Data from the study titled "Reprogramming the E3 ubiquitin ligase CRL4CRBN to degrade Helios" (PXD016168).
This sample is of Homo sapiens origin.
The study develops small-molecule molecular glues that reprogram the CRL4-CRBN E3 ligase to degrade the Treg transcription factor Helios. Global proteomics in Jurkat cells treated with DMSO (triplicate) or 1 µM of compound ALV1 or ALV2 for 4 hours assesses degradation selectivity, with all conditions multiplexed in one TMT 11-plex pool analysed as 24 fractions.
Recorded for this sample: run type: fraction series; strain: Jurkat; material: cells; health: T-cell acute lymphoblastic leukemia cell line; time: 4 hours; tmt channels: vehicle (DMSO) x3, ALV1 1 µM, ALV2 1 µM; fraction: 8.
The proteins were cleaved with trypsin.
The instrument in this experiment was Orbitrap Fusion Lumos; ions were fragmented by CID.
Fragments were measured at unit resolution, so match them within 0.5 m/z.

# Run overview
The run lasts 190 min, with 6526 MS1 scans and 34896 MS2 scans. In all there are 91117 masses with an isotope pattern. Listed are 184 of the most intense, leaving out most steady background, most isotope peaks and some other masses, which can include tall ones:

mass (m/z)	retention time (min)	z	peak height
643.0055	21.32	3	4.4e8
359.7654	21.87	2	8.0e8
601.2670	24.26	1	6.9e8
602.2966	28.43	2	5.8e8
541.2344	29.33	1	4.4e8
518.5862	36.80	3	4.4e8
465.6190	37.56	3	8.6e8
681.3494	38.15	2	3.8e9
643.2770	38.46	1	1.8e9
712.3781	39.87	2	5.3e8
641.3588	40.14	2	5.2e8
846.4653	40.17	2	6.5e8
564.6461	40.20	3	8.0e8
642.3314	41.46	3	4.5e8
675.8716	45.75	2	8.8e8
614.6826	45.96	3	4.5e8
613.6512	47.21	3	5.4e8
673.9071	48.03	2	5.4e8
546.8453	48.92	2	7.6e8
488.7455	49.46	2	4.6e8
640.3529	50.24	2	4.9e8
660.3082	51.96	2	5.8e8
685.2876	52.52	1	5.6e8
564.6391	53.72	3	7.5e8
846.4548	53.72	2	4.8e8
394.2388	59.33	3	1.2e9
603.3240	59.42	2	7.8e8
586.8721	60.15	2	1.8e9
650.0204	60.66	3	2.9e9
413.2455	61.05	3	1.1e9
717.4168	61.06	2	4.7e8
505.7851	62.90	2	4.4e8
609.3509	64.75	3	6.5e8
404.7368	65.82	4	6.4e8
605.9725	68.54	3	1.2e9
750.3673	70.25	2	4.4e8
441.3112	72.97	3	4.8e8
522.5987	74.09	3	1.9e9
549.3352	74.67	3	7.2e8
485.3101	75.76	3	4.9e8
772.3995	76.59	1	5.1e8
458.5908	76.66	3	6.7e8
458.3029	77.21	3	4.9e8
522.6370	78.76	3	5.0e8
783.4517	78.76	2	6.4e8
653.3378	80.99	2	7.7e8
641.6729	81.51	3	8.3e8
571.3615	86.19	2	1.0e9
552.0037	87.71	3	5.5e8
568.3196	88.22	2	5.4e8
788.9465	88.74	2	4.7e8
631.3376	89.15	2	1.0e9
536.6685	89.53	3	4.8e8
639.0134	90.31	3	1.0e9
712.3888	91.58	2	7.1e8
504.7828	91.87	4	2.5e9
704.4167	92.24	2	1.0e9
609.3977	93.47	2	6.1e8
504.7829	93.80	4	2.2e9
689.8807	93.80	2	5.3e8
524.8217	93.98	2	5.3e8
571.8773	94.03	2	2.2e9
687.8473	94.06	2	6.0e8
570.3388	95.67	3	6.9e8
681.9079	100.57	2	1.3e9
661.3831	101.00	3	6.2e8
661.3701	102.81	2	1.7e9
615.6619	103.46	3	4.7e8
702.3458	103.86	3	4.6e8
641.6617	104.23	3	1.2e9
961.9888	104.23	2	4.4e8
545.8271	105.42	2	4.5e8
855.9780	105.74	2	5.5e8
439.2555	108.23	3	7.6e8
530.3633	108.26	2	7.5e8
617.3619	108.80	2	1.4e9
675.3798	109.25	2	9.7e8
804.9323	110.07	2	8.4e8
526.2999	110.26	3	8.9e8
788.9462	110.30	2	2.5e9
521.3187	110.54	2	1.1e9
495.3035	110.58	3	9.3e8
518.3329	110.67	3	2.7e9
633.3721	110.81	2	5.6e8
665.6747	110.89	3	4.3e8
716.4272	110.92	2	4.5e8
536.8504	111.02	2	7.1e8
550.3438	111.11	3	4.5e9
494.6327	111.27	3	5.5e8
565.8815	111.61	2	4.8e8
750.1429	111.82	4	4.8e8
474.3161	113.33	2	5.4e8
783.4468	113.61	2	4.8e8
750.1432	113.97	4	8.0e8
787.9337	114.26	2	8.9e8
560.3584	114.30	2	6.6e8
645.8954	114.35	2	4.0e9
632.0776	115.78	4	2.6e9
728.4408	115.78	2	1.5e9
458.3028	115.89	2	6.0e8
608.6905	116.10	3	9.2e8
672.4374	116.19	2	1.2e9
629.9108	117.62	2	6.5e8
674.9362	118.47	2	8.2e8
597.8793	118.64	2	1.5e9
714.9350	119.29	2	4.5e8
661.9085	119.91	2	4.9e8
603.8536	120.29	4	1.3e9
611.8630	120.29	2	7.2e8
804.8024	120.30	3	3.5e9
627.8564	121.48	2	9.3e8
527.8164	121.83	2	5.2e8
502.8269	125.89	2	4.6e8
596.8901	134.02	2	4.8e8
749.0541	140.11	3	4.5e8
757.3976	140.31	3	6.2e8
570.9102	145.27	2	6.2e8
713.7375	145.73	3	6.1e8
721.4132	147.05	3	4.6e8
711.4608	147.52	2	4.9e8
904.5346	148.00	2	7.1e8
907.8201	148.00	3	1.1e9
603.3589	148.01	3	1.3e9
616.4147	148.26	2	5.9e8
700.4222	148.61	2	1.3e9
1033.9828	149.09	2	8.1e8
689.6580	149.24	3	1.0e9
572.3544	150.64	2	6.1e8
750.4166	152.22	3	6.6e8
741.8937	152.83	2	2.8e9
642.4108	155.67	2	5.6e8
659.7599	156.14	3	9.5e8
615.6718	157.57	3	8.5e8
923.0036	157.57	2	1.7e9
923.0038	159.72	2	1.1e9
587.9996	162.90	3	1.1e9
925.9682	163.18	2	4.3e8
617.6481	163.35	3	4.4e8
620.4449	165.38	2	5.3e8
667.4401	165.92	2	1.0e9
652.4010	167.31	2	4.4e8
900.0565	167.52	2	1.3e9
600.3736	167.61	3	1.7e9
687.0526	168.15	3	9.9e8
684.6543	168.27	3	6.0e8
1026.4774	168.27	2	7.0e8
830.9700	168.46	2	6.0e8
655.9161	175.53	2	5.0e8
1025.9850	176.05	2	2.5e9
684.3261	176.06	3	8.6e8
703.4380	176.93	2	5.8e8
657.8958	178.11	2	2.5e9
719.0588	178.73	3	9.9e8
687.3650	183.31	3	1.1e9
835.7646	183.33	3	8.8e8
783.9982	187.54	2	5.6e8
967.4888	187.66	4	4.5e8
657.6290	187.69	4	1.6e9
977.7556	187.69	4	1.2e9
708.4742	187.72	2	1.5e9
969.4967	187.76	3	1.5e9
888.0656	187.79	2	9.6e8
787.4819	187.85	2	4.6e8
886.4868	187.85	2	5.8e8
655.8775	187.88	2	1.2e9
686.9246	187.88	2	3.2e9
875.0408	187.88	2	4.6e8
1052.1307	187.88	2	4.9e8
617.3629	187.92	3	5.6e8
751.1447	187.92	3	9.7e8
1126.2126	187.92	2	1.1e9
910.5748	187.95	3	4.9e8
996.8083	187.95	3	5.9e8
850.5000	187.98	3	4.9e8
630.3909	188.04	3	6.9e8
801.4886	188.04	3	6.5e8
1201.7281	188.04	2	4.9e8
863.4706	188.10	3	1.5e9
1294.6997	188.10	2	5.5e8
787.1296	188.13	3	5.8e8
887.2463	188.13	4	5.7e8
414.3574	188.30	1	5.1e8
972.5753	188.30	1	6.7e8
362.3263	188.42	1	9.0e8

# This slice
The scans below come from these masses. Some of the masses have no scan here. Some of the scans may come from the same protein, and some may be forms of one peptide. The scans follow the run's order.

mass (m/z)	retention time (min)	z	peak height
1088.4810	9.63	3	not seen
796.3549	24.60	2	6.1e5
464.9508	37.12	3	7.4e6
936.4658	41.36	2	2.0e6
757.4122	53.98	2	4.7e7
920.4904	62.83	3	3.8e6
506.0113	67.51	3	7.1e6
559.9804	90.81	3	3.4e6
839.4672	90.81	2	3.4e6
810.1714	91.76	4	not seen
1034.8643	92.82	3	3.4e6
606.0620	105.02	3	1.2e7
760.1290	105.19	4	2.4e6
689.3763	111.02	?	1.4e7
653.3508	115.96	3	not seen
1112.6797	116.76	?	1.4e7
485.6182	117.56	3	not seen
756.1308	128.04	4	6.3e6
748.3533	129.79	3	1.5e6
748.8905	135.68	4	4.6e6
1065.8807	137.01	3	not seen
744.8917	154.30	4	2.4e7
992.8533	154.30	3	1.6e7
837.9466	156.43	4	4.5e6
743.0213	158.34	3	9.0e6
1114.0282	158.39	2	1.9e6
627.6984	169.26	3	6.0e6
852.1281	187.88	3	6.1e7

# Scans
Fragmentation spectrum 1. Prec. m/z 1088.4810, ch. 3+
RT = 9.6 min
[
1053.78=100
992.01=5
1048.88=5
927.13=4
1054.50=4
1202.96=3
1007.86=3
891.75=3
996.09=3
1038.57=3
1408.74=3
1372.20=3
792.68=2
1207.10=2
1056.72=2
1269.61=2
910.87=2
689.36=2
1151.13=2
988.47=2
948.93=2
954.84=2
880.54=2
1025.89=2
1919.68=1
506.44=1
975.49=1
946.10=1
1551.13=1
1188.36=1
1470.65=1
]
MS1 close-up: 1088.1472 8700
Rank 1: not identified

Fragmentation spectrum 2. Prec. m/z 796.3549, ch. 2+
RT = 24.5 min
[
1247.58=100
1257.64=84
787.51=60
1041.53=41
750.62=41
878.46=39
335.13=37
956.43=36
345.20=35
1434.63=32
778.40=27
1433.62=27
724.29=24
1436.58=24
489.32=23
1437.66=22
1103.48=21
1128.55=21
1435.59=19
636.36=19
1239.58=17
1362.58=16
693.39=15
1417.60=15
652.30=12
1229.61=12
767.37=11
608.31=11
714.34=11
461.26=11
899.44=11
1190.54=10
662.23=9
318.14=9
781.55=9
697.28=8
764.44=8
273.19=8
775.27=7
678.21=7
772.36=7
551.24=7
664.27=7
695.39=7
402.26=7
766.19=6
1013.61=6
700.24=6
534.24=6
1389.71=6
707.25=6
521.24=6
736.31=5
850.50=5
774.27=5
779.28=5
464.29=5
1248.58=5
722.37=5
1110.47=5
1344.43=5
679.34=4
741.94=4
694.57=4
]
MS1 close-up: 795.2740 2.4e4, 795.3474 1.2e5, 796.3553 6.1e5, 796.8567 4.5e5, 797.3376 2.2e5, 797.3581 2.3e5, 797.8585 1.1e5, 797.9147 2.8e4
Rank 1: no peptide assigned

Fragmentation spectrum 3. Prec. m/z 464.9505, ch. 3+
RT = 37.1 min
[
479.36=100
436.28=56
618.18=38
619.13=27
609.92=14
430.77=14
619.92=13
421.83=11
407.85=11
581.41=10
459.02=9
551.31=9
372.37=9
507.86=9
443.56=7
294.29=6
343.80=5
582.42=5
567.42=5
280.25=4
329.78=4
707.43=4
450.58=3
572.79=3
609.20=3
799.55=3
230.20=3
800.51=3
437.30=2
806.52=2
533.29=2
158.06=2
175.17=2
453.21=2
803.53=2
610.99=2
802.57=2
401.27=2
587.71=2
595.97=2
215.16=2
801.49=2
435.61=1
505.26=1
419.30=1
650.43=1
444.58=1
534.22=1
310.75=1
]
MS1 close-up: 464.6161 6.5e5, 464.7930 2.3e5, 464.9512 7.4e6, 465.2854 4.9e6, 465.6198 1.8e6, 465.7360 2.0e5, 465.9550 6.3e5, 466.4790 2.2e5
Rank 1: unassigned

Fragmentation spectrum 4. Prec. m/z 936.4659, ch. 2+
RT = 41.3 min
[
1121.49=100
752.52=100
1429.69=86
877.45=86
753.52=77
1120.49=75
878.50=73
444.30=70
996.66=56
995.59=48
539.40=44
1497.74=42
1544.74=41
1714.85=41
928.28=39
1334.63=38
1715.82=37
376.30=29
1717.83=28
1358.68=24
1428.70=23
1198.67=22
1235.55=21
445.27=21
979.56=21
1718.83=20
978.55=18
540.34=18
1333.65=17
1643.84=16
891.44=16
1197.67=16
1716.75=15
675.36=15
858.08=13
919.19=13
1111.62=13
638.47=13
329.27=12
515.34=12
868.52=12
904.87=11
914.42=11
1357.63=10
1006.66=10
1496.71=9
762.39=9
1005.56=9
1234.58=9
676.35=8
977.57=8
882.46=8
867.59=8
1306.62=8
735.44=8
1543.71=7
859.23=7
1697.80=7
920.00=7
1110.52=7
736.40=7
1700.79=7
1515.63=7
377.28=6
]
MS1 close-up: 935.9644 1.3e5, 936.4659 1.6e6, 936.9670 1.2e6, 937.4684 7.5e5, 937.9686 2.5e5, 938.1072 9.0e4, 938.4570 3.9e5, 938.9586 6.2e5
Rank 1: [TMT6plex]-VDAC[Carbamidomethyl]SDQDNVYK[TMT6plex], 0.99
Peaks accounted for: y1 (376.30); y2 (539.40); y3 (638.47); y4 (752.52); y5 (867.59); y6 (995.59); y7 (1110.52); y8 (1197.67); y9 (1357.63); y10 (1428.70); y11 (1543.71); b1 (329.27); b2 (444.30); b3 (515.34); b4 (675.36); b5 (762.39); b6 (877.45); b7 (1005.56); b8 (1120.49); b9 (1234.58); b10 (1333.65); b11 (1496.71); y4-NH3 (735.44); y6-H2O (977.57); y6-NH3 (978.55); y1 isotope (377.28); b2 isotope (445.27); y2 isotope (540.34); b4 isotope (676.35)

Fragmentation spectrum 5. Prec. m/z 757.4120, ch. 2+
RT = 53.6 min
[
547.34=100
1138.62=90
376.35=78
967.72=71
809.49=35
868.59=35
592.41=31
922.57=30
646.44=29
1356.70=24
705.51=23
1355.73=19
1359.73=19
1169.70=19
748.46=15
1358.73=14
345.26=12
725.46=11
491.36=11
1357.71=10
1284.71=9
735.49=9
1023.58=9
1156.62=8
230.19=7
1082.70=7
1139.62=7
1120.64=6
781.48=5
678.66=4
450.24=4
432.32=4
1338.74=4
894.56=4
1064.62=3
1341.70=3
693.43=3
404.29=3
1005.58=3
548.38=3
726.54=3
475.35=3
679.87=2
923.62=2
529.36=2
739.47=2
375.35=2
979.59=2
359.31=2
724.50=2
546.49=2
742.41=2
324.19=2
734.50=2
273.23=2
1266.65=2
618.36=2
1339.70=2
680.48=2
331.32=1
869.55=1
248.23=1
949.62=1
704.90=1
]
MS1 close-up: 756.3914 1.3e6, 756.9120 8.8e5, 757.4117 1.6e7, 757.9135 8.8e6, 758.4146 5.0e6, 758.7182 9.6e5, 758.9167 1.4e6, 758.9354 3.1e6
Rank 1: [TMT6plex]-DSDVYITDK[TMT6plex], 0.99
Peaks accounted for: y1 (376.35); y2 (491.36); y3 (592.41); y4 (705.51); y5 (868.59); y6 (967.72); y7 (1082.70); y8 (1169.70); b1 (345.26); b2 (432.32); b3 (547.34); b4 (646.44); b5 (809.49); b6 (922.57); b7 (1023.58); b8 (1138.62); y1-NH3 (359.31); y6-H2O (949.62); y6-H2O^2+ (475.35); y7-H2O (1064.62); b3-H2O (529.36); b7-H2O (1005.58); b8-H2O (1120.64); a2 (404.29); a5 (781.48); a6 (894.56); precursor-H2O^2+ (748.46); b3 isotope (548.38); y5 isotope (869.55); b6 isotope (923.62); b8 isotope (1139.62)

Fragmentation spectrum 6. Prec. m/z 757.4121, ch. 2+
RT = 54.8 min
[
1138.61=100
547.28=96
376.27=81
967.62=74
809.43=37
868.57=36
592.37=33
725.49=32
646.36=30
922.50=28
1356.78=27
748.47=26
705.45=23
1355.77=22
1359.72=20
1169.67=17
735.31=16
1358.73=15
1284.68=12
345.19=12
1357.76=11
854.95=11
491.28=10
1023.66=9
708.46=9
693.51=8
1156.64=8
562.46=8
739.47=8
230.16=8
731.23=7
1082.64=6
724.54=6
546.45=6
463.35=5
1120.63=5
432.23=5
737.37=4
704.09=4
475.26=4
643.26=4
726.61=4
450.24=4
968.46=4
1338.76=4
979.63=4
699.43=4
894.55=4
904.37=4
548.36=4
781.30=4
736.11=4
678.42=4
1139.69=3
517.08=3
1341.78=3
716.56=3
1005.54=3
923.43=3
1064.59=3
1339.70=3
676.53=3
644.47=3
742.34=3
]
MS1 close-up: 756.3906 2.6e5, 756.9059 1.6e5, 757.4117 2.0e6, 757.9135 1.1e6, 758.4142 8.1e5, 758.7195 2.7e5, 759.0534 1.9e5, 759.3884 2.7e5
The same precursor as scan 5. The peaks in common include scan 5's y1, y2, y3, y4, y5, y6, y7 and y8.
Rank 1: [TMT6plex]-DSDVYITDK[TMT6plex], 0.99
Peaks accounted for: y1 (376.27); y2 (491.28); y3 (592.37); y4 (705.45); y5 (868.57); y6 (967.62); y7 (1082.64); y8 (1169.67); b1 (345.19); b2 (432.23); b3 (547.28); b4 (646.36); b5 (809.43); b6 (922.50); b7 (1023.66); b8 (1138.61); y7-H2O (1064.59); b7-H2O (1005.54); b8-H2O (1120.63); a6 (894.55); precursor-H2O^2+ (748.47); b3 isotope (548.36); b6 isotope (923.43); y6 isotope (968.46); b8 isotope (1139.69)

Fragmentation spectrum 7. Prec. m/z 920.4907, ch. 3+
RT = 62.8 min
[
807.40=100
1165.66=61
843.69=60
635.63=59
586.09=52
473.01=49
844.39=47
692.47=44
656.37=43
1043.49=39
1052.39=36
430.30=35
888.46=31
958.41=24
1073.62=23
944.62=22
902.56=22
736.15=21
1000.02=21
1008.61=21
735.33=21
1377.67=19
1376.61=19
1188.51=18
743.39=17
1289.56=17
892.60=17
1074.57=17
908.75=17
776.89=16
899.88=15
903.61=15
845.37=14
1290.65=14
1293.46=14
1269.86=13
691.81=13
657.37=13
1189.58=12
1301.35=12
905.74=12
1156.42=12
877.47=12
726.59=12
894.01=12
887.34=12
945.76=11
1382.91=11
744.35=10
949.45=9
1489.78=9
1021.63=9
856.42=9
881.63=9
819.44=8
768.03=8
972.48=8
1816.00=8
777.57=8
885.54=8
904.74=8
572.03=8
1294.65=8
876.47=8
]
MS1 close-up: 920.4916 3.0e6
Rank 1: [TMT6plex]-EK[TMT6plex]VEPEVLSTDTQTSPEPGTR selected as M+1, 0.99
Peaks accounted for: y4 (430.30); y6 (656.37); y7 (743.39); y8 (844.39); y9 (972.48); y10 (1073.62); y11 (1188.51); y12 (1289.56); y13 (1376.61); y14 (1489.78); b4 (944.62); b4^2+ (473.01); b6^2+ (586.09); b7 (1269.86); b7^2+ (635.63); b8 (1382.91); b11^2+ (843.69); b12^2+ (894.01); b13^2+ (958.41); b14^2+ (1008.61); b15^2+ (1052.39); b14-NH3^2+ or b14-H2O^2+ (1000.02); y6 isotope (657.37); y7 isotope (744.35); y8 isotope (845.37); b4 isotope (945.76); y10 isotope (1074.57); y11 isotope (1189.58); y12 isotope (1290.65); y13 isotope (1377.67)

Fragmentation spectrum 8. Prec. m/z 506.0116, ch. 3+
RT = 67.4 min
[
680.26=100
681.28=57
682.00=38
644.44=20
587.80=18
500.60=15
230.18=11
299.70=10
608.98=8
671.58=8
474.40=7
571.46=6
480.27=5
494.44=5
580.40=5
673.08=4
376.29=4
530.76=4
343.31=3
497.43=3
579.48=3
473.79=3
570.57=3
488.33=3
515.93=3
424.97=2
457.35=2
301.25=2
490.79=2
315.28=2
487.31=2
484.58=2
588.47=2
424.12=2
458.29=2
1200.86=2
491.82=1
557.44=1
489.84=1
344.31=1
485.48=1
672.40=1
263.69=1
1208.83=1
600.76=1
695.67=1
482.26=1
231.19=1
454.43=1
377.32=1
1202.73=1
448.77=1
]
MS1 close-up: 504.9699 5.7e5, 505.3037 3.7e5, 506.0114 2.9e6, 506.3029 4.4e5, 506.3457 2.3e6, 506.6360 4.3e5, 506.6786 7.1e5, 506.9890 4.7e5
Rank 1: [TMT6plex]-LNIVNK[TMT6plex]K[TMT6plex], 0.90
Peaks accounted for: y1 (376.29); y4^2+ (473.79); y5^2+ (530.76); y6^2+ (587.80); b1 (343.31); b2 (457.35); b3 (570.57); a1 (315.28); y1 isotope (377.32)

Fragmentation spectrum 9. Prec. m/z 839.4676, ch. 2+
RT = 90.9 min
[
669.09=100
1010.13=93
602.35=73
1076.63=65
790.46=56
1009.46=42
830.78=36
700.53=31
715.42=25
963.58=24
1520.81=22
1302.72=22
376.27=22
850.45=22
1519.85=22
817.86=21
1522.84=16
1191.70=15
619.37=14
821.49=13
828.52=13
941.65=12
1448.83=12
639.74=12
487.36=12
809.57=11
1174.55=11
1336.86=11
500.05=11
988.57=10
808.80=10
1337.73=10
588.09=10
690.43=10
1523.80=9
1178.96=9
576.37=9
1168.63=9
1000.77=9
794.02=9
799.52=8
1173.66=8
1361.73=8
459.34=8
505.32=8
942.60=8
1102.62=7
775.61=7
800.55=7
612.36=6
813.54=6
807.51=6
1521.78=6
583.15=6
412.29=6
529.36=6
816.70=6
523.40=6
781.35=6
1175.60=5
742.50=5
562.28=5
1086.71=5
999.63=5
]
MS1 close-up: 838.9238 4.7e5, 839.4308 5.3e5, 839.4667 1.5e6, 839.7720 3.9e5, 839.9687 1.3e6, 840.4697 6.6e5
Rank 1: [TMT6plex]-SGIDIIC[Carbamidomethyl]NAEK[TMT6plex], 0.99
Peaks accounted for: y1 (376.27); y2 (505.32); y3 (576.37); y4 (690.43); y5 (850.45); y6 (963.58); y7 (1076.63); y8 (1191.70); y10 (1361.73); b3 (487.36); b4 (602.35); b5 (715.42); b6 (828.52); b7 (988.57); b8 (1102.62); b9 (1173.66); b10 (1302.72); y8-NH3 (1174.55); a3 (459.34); precursor-H2O^2+ (830.78); y8-NH3 isotope (1175.60)

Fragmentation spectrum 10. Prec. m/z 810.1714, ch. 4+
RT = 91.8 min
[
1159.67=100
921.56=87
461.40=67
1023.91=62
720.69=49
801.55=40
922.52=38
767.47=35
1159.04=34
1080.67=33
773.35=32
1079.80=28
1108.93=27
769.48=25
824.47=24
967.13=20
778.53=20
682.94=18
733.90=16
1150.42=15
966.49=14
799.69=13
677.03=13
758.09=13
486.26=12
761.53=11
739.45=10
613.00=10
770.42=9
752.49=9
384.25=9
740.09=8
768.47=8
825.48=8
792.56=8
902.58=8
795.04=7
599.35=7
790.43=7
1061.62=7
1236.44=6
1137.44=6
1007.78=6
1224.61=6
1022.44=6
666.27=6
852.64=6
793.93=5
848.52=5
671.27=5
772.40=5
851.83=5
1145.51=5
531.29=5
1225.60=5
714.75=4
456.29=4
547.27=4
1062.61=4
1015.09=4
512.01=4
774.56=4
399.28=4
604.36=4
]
Rank 1: [TMT6plex]-TGFSFPTQEPRPQTQNLGTPGPALSHSR, 0.99
Peaks accounted for: y3 (399.28); y4 (486.26); y5 (599.35); y7 (767.47); y7^2+ (384.25); y8 (824.47); y9 (921.56); y9^2+ (461.40); y19^2+ (1007.78); y21^3+ (758.09); b5 (769.48); b9 (1224.61); b9^2+ (613.00); b11^2+ (739.45); b14^2+ (902.58); b15^2+ (966.49); b16^2+ (1023.91); b18^2+ (1108.93); b19^2+ (1159.04); y11-H2O (1061.62); b4-H2O (604.36); b6-H2O (848.52); b5 isotope (770.42); y8 isotope (825.48); y9 isotope (922.52); b9 isotope (1225.60)

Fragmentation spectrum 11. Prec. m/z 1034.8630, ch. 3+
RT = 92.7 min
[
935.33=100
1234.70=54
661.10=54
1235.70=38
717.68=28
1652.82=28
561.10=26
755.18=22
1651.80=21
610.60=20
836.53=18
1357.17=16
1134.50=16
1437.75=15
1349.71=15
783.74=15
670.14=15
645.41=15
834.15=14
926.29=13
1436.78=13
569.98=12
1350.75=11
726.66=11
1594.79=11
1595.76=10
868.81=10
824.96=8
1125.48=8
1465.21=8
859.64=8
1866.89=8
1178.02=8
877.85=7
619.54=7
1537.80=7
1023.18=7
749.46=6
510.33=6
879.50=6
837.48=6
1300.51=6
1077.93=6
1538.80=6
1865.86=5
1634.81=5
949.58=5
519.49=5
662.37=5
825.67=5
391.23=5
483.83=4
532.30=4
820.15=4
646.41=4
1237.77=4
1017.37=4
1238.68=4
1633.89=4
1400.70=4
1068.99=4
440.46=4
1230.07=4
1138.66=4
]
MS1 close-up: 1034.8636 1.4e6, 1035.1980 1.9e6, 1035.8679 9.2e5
Rank 1: [TMT6plex]-SQSLPHSATVTLGGTSDPSTLSSSALSER, 0.99
Peaks accounted for: y3 (391.23); y6 (662.37); y7 (749.46); y8 (836.53); y12 (1234.70); y13 (1349.71); y14 (1436.78); y15 (1537.80); y16 (1594.79); y17 (1651.80); y19 (1865.86); y25^3+ (820.15); b3 (532.30); b4 (645.41); b6 (879.50); b6^2+ (440.46); b7^2+ (483.83); b8^2+ (519.49); b9 (1138.66); b9^2+ (569.98); b10 (1237.77); b10^2+ (619.54); b11^2+ (670.14); b12^2+ (726.66); b13^2+ (755.18); b14^2+ (783.74); b15^2+ (834.15); b17^2+ (935.33); b21^2+ (1134.50); b26^2+ (1357.17); b28^2+ (1465.21); y17-H2O (1633.89); y17-NH3 (1634.81); b10-H2O^2+ (610.60); b11-H2O^2+ (661.10); b12-H2O^2+ (717.68); b15-H2O^2+ (824.96); b17-H2O^2+ (926.29); b16-H2O^2+ or b16-NH3^2+ (868.81); b4 isotope (646.41); y8 isotope (837.48); y12 isotope (1235.70); b10 isotope (1238.68); y13 isotope (1350.75); y15 isotope (1538.80); y16 isotope (1595.76)

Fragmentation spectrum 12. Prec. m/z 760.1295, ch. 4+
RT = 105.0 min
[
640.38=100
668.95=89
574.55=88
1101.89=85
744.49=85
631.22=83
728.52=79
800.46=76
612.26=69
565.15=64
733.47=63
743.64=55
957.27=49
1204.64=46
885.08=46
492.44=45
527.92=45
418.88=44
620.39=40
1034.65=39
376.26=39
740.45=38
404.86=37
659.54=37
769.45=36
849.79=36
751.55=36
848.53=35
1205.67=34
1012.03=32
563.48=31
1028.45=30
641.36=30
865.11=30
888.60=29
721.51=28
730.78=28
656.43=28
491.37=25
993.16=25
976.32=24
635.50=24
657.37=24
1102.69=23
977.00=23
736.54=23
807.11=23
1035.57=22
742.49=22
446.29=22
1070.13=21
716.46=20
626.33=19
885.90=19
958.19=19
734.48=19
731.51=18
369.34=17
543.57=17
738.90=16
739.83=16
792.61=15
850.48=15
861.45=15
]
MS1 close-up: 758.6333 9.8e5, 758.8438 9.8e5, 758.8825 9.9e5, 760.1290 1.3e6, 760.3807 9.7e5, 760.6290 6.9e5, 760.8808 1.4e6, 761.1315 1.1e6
Rank 1: [TMT6plex]-TDGHPVM[Oxidation]AAGSPC[Carbamidomethyl]GHIGLWDLEDK[TMT6plex], 0.99
Peaks accounted for: y1 (376.26); y2 (491.37); y3 (620.39); y4 (733.47); y5 (848.53); y6 (1034.65); y8 (1204.64); y9^2+ (659.54); y13^2+ (885.08); y15^2+ (957.27); y17^2+ (1028.45); y18^2+ (1101.89); y22^3+ (865.11); b2 (446.29); b4 (640.38); b5^2+ (369.34); b6^2+ (418.88); b7^2+ (492.44); b8^2+ (527.92); b9^2+ (563.48); b11^2+ (635.50); b14^2+ (792.61); b16^3+ (612.26); b17^3+ (631.22); b18^3+ (668.95); b19^3+ (730.78); y4-NH3 (716.46); b15^3+ or y7^2+ (574.55); b4 isotope (641.36); y4 isotope (734.48); y6 isotope (1035.57); y8 isotope (1205.67)

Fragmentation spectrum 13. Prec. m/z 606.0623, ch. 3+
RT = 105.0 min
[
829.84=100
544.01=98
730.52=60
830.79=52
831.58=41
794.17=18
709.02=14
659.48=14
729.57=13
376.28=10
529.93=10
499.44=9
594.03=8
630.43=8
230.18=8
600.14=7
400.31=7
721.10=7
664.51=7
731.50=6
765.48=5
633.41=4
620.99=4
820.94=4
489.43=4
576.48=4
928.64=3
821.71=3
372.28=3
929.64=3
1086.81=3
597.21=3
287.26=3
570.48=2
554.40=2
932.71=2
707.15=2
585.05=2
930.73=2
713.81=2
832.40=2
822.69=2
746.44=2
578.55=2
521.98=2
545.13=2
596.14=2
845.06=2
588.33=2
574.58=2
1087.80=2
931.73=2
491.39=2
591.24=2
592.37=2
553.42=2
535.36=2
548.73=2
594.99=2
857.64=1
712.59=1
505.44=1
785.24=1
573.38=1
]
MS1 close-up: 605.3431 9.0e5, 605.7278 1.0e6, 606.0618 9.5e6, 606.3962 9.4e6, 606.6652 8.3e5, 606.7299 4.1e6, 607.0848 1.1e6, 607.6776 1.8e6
Rank 1: [TMT6plex]-GLVMVK[TMT6plex]PGSIK[TMT6plex], 0.99
Peaks accounted for: y1 (376.28); y2 (489.43); y3 (576.48); y4 (633.41); y5 (730.52); y7^2+ (594.03); y8^2+ (659.48); y9^2+ (709.02); y10^2+ (765.48); b1 (287.26); b2 (400.31); b3 (499.44); b4 (630.43); b5 (729.57); b6 (1086.81); b6^2+ (544.01); b8^2+ (620.99); b9^2+ (664.51); b10^2+ (721.10); a2 (372.28); y5 isotope (731.50)

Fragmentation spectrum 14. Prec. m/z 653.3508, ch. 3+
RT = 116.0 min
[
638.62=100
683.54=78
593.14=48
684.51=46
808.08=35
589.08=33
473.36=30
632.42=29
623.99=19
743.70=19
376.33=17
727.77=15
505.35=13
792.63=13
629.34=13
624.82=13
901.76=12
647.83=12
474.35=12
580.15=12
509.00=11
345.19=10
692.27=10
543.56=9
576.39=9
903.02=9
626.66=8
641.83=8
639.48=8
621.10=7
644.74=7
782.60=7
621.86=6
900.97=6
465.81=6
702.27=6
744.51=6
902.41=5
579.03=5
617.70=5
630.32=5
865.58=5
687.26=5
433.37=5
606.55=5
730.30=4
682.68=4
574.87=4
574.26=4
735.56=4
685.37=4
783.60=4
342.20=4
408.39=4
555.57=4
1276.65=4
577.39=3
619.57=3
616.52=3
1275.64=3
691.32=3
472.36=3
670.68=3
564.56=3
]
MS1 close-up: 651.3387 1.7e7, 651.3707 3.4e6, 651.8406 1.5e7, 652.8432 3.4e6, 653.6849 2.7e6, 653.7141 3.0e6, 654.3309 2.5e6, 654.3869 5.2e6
Rank 1: [TMT6plex]-DWFHNSC[Carbamidomethyl]VPLPK[TMT6plex], 0.99
Peaks accounted for: y1 (376.33); y2 (473.36); y4 (683.54); y5 (782.60); b1 (345.19); b4^2+ (408.39); b6^2+ (509.00); b7^2+ (589.08); b8 (1275.64); b8^2+ (638.62); b10^2+ (743.70); b8-H2O^2+ (629.34); b7-H2O^2+ or b7-NH3^2+ (580.15); y2 isotope (474.35); y5 isotope (783.60)

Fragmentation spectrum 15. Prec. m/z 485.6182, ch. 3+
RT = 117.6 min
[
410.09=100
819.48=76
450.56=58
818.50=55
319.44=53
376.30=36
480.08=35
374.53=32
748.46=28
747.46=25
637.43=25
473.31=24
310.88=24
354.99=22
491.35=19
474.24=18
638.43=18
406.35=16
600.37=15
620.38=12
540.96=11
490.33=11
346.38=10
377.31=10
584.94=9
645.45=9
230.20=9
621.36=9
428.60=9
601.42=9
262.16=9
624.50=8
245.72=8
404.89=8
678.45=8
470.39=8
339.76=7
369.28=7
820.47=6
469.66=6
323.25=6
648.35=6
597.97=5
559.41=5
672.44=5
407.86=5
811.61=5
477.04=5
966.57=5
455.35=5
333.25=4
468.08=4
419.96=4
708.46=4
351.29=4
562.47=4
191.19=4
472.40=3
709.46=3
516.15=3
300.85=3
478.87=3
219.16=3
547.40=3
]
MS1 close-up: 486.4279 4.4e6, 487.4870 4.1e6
Rank 1: [TMT6plex]-QELFAFNK[TMT6plex], 0.99
Peaks accounted for: y1 (376.30); y2 (490.33); y2^2+ (245.72); y3 (637.43); y3^2+ (319.44); y4 (708.46); y4^2+ (354.99); y5^2+ (428.60); b3 (600.37); b4 (747.46); b4^2+ (374.53); b5 (818.50); b5^2+ (410.09); y2-H2O (472.40); y2-NH3 (473.31); y3-NH3 (620.38); y1 isotope (377.31)

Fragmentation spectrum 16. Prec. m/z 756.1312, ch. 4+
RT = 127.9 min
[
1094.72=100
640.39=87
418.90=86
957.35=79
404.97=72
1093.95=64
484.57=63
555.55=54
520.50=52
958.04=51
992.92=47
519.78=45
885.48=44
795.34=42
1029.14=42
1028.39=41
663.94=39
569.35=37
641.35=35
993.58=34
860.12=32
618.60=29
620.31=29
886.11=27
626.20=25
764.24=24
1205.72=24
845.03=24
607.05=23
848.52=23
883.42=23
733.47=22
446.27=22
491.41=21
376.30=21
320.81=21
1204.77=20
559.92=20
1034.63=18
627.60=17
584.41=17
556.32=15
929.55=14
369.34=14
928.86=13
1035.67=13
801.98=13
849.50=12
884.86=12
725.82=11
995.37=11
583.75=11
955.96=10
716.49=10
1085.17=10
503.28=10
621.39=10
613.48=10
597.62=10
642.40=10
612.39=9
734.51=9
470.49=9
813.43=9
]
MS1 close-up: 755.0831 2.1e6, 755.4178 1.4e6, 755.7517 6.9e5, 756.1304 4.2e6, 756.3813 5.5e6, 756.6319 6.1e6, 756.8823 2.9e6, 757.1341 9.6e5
Against scan 12, the neutral mass is about 15.99 Da lighter. Shared peaks include that scan's y3, y4, y5, y6, y8, y13^2+, y15^2+ and y17^2+. Moved by the same mass, divided by the ion's charge: that scan's b7^2+ to 484.57, b8^2+ to 519.78, b9^2+ to 555.55, b11^2+ to 627.60, y18^2+ to 1093.95.
Rank 1: [TMT6plex]-TDGHPVMAAGSPC[Carbamidomethyl]GHIGLWDLEDK[TMT6plex], 0.99
Peaks accounted for: y1 (376.30); y2 (491.41); y3 (620.31); y4 (733.47); y5 (848.52); y6 (1034.63); y8 (1204.77); y13^2+ (884.86); y15^2+ (957.35); y16^2+ (992.92); y17^2+ (1028.39); y18^2+ (1093.95); b2 (446.27); b3 (503.28); b4 (640.39); b4^2+ (320.81); b5^2+ (369.34); b6^2+ (418.90); b7^2+ (484.57); b8^2+ (519.78); b9^2+ (555.55); b10^2+ (583.75); b11^2+ (627.60); y4-NH3 (716.49); y14^2+ or b17-H2O^2+ (928.86); y3 isotope (621.39); b4 isotope (641.35); y4 isotope (734.51); y5 isotope (849.50); y6 isotope (1035.67)

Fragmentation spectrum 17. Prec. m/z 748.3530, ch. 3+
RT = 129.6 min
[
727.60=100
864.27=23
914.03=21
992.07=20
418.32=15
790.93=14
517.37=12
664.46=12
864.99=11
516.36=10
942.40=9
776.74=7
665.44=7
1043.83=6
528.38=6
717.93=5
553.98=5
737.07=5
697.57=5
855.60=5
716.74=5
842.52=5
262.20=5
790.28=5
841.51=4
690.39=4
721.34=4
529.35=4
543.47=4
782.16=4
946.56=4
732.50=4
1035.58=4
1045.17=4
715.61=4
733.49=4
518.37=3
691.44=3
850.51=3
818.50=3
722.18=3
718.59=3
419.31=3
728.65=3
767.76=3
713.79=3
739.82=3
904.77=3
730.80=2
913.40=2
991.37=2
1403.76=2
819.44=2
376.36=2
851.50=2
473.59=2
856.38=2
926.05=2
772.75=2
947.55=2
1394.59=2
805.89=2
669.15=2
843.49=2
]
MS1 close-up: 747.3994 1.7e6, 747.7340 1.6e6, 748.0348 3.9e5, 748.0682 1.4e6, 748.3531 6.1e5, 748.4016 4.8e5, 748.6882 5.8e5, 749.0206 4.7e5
Rank 1: [TMT6plex]-VDVM[Oxidation]QQC[Carbamidomethyl]DDGWFVGVSR, 0.90
Peaks accounted for: y2 (262.20); y4 (418.32); y5 (517.37); y6 (664.46); y7 (850.51); b3 (543.47); b4 (690.39); b5 (818.50); b6 (946.56); b10^2+ (697.57); b12^2+ (864.27); b14^2+ (942.40); y4 isotope (419.31); y5 isotope (518.37); y6 isotope (665.44); y7 isotope (851.50); b6 isotope (947.55)

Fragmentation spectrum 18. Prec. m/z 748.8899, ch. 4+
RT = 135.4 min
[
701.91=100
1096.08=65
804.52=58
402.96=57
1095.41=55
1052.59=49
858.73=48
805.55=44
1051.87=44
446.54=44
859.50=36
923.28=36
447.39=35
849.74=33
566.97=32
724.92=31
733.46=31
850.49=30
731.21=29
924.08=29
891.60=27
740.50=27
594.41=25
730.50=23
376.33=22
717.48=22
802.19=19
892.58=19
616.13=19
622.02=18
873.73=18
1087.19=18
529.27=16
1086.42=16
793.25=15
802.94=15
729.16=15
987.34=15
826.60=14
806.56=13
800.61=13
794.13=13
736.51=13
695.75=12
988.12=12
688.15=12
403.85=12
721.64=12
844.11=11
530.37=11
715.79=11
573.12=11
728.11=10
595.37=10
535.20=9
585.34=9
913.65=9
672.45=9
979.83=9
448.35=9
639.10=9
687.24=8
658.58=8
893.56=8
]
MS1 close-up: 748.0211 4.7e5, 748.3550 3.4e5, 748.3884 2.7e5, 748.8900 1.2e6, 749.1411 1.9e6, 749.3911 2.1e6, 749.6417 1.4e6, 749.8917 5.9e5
Rank 1: [TMT6plex]-SVISHSVTSDMQTIEQESPIM[Oxidation]AK[TMT6plex], 0.99
Peaks accounted for: y1 (376.33); y2 (447.39); y3 (594.41); y5 (804.52); y5^2+ (402.96); y6 (891.60); y6^2+ (446.54); b10^2+ (622.02); b14^2+ (858.73); b15^2+ (923.28); b16^2+ (987.34); b17^2+ (1051.87); b18^2+ (1095.41); y2 isotope (448.35); y3 isotope (595.37); y6 isotope (892.58)

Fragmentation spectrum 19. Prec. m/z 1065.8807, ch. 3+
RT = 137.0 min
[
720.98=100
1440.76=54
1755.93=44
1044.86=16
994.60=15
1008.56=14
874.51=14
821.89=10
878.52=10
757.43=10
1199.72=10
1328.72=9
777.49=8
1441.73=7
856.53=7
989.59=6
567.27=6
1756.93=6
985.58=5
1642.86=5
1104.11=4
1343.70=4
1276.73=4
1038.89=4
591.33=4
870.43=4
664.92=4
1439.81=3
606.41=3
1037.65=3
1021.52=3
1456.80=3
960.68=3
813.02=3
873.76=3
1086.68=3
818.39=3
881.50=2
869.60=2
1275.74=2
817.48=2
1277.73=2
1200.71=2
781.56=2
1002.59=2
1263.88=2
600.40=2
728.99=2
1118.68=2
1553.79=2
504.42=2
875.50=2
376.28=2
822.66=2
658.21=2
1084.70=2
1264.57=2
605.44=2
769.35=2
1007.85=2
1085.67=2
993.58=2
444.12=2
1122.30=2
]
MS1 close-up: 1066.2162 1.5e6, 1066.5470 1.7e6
Rank 1: [TMT6plex]-VGANGEVETLEQGELPPQEDPSWQK[TMT6plex], 0.99
Peaks accounted for: y1 (376.28); y2 (504.42); y4 (777.49); y5 (874.51); y6 (989.59); y9 (1343.70); y10 (1440.76); y10^2+ (720.98); y13^2+ (870.43); b8 (985.58); b9 (1086.68); b10 (1199.72); b11 (1328.72); b11^2+ (664.92); b12 (1456.80); b14 (1642.86); b14^2+ (821.89); b15 (1755.93); b15^2+ (878.52); b19^2+ (1104.11); y20-H2O^2+ (1275.74); b12-NH3 (1439.81); b14-H2O^2+ (813.02); b15-H2O^2+ (869.60); b6 or b13^2+ (757.43); y5 isotope (875.50); b10 isotope (1200.71); y10 isotope (1441.73); b15 isotope (1756.93)

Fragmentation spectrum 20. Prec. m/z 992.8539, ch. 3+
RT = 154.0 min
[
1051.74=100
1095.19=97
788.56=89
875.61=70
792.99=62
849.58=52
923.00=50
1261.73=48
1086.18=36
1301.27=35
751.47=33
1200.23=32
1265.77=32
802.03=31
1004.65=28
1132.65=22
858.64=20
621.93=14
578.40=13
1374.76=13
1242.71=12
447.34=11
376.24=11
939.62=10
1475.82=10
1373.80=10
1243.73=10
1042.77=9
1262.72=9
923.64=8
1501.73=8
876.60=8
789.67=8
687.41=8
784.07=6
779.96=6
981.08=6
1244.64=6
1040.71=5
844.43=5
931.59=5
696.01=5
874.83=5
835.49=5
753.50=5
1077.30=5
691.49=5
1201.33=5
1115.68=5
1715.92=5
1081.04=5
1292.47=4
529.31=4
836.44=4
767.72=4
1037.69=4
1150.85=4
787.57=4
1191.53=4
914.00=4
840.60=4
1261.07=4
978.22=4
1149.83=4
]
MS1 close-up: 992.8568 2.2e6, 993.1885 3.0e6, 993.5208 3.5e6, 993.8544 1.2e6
Relative to scan 18, this peptide measures about 15.99 Da lighter. Recurring here: that scan's b10^2+, b14^2+, b15^2+, b17^2+, b18^2+, y1 and y2. Shifted by that mass: scan 18's y3 to 578.40, y5 to 788.56, y6 to 875.61.
Rank 1: [TMT6plex]-SVISHSVTSDMQTIEQESPIMAK[TMT6plex], 0.99
Peaks accounted for: y1 (376.24); y2 (447.34); y3 (578.40); y4 (691.49); y5 (788.56); y6 (875.61); y7 (1004.65); y8 (1132.65); y9 (1261.73); y10 (1374.76); y11 (1475.82); b3 (529.31); b5 (753.50); b6 (840.60); b7 (939.62); b8 (1040.71); b10 (1242.71); b10^2+ (621.93); b11 (1373.80); b11^2+ (687.41); b12 (1501.73); b12^2+ (751.47); b13^2+ (802.03); b14 (1715.92); b14^2+ (858.64); b15^2+ (923.00); b17^2+ (1051.74); b18^2+ (1095.19); b20^2+ (1200.23); b21^2+ (1265.77); b22^2+ (1301.27); y8-NH3 (1115.68); b13-H2O^2+ (792.99); b14-H2O^2+ (849.58); b15-H2O^2+ (914.00); b16-H2O^2+ (978.22); b17-H2O^2+ (1042.77); b18-H2O^2+ (1086.18); y5 isotope (789.67); y6 isotope (876.60); y9 isotope (1262.72)

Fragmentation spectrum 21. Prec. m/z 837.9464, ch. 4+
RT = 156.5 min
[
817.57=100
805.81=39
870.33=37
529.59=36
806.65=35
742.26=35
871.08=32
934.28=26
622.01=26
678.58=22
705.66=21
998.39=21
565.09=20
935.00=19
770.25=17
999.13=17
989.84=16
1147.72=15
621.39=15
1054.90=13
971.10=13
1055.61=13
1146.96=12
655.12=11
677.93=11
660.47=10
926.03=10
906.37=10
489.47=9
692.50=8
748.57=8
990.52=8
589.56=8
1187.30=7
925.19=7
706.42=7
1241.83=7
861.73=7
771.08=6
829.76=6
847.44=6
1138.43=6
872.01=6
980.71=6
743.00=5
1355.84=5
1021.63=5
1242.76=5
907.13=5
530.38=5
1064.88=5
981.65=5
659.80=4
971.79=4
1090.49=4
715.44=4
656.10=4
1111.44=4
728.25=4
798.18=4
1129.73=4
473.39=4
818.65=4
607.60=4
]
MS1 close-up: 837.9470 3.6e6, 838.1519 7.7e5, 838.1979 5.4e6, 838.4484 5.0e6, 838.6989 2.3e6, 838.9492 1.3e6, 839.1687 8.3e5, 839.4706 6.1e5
Rank 1: [TMT6plex]-RVEQLSDALLQQEAETMAEQGYRPK[TMT6plex], 0.99
Peaks accounted for: y2 (473.39); y6^2+ (489.47); y8^2+ (589.56); y9^2+ (655.12); y10^2+ (705.66); y14^2+ (934.28); y15^2+ (998.39); y16^2+ (1054.90); y18^2+ (1146.96); b7^2+ (529.59); b8^2+ (565.09); b9^2+ (621.39); b10^2+ (677.93); b14^2+ (906.37); b4 or b11^2+ (742.26); y12^2+ or b12^2+ (805.81); y13^2+ or b13^2+ (870.33)

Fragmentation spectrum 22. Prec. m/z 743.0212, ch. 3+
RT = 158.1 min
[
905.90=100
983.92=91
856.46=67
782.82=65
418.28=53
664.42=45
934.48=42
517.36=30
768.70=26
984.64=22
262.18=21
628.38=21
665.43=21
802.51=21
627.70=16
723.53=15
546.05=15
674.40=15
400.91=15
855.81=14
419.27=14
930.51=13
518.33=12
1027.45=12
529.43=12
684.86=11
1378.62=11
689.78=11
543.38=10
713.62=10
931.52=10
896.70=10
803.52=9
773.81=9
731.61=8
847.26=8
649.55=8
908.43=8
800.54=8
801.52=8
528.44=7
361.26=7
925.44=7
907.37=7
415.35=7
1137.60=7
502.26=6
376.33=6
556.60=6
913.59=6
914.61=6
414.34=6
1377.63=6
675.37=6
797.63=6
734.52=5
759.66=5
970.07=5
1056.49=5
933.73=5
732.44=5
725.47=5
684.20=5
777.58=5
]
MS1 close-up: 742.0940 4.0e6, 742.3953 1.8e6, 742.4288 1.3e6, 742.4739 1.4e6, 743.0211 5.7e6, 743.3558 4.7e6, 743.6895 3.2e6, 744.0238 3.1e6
Relative to scan 17, the neutral mass is about 16.00 Da lighter. The peaks in common include that scan's b3, y2, y4, y5 and y6. Shifted by that mass, divided by the ion's charge: that scan's b4 to 674.40, b5 to 802.51, b6 to 930.51, b10^2+ to 689.78, b12^2+ to 855.81.
Rank 1: [TMT6plex]-VDVMQQC[Carbamidomethyl]DDGWFVGVSR, 0.99
Peaks accounted for: y2 (262.18); y3 (361.26); y4 (418.28); y5 (517.36); y6 (664.42); y8 (907.37); y10 (1137.60); y11^2+ (649.55); y12^2+ (713.62); y13^2+ (777.58); b3 (543.38); b4 (674.40); b5 (802.51); b6 (930.51); b7^2+ (546.05); b10 (1377.63); b10^2+ (689.78); b11^2+ (782.82); b12^2+ (855.81); b13^2+ (905.90); b15^2+ (983.92); b16^2+ (1027.45); b6-NH3 (913.59); b13-H2O^2+ (896.70); y4 isotope (419.27); y5 isotope (518.33); y6 isotope (665.43); b4 isotope (675.37); b5 isotope (803.52)

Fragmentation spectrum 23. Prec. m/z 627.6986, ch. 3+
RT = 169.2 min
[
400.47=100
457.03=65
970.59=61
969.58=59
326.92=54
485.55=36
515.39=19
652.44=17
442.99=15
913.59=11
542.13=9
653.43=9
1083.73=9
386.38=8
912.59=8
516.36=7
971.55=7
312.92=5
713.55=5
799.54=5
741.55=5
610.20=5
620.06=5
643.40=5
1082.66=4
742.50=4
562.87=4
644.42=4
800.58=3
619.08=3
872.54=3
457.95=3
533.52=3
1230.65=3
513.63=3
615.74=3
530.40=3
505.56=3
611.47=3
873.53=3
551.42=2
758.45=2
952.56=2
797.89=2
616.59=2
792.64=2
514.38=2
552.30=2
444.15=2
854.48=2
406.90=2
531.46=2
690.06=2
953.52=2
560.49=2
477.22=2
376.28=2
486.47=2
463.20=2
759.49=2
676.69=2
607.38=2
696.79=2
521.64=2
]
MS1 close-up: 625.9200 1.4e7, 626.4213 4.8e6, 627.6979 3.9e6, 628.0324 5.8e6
Rank 1: [TMT6plex]-TIAHFLPNDLEILR, 0.99
Peaks accounted for: y4 (530.40); y5 (643.40); y6 (758.45); y7 (872.54); y8 (969.58); y8^2+ (485.55); y9 (1082.66); y9^2+ (542.13); b3 (515.39); b4 (652.44); b4^2+ (326.92); b5 (799.54); b5^2+ (400.47); b6 (912.59); b6^2+ (457.03); b7^2+ (505.56); b9^2+ (620.06); y8-NH3 (952.56); b3 isotope (516.36); b4 isotope (653.43)

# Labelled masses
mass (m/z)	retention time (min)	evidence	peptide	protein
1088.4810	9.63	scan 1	unknown	-
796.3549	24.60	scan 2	unknown	-
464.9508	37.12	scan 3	unknown	-
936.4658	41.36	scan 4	[TMT6plex]-VDAC[Carbamidomethyl]SDQDNVYK[TMT6plex]	ZNF654
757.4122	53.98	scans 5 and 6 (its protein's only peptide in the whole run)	[TMT6plex]-DSDVYITDK[TMT6plex]	TRAC (or a close relative) (rests on one peptide)
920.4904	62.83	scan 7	[TMT6plex]-EK[TMT6plex]VEPEVLSTDTQTSPEPGTR selected as M+1	KDM5A
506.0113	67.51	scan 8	[TMT6plex]-LNIVNK[TMT6plex]K[TMT6plex]	PTPRC
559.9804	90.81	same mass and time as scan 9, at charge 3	[TMT6plex]-SGIDIIC[Carbamidomethyl]NAEK[TMT6plex]	ZNF654
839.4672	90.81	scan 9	[TMT6plex]-SGIDIIC[Carbamidomethyl]NAEK[TMT6plex]	ZNF654
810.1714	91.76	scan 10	[TMT6plex]-TGFSFPTQEPRPQTQNLGTPGPALSHSR	SORBS3
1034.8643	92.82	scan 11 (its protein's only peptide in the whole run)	[TMT6plex]-SQSLPHSATVTLGGTSDPSTLSSSALSER	TBC1D22A (rests on one peptide)
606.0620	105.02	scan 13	[TMT6plex]-GLVMVK[TMT6plex]PGSIK[TMT6plex]	TUFM
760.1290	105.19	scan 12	[TMT6plex]-TDGHPVM[Oxidation]AAGSPC[Carbamidomethyl]GHIGLWDLEDK[TMT6plex]	WDR36
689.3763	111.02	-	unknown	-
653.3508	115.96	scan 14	[TMT6plex]-DWFHNSC[Carbamidomethyl]VPLPK[TMT6plex]	KDM5A
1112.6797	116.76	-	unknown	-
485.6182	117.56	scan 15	[TMT6plex]-QELFAFNK[TMT6plex]	LLGL1
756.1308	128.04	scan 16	[TMT6plex]-TDGHPVMAAGSPC[Carbamidomethyl]GHIGLWDLEDK[TMT6plex]	WDR36
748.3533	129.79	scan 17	[TMT6plex]-VDVM[Oxidation]QQC[Carbamidomethyl]DDGWFVGVSR	SORBS3
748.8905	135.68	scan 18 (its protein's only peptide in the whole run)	[TMT6plex]-SVISHSVTSDMQTIEQESPIM[Oxidation]AK[TMT6plex]	ARFGAP3 (rests on one peptide)
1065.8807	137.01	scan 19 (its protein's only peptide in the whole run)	[TMT6plex]-VGANGEVETLEQGELPPQEDPSWQK[TMT6plex]	CTCF (rests on one peptide)
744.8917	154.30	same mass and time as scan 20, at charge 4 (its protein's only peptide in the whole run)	[TMT6plex]-SVISHSVTSDMQTIEQESPIMAK[TMT6plex]	ARFGAP3 (rests on one peptide)
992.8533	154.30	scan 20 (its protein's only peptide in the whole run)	[TMT6plex]-SVISHSVTSDMQTIEQESPIMAK[TMT6plex]	ARFGAP3 (rests on one peptide)
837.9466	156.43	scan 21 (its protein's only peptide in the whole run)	[TMT6plex]-RVEQLSDALLQQEAETMAEQGYRPK[TMT6plex]	TCHP (rests on one peptide)
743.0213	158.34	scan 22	[TMT6plex]-VDVMQQC[Carbamidomethyl]DDGWFVGVSR	SORBS3
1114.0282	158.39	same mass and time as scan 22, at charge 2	[TMT6plex]-VDVMQQC[Carbamidomethyl]DDGWFVGVSR	SORBS3
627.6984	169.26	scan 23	[TMT6plex]-TIAHFLPNDLEILR	ZNF654
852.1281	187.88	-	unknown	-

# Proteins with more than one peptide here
- Scans 4, 9 and 23: 3 peptides of Zinc finger protein 654 (ZNF654, Q8IZM8). These scans cover residues 260-270, 379-392 and 1074-1085 of its 1128 residues.
- Scans 7 and 14: 2 peptides of Lysine-specific demethylase 5A (KDM5A, P29375). These scans cover residues 190-210 and 1182-1193 of its 1690 residues.
- Scans 10, 17 and 22: 2 peptides of Vinexin (SORBS3, O60504). These scans cover residues 567-594 and 639-655 of its 671 residues.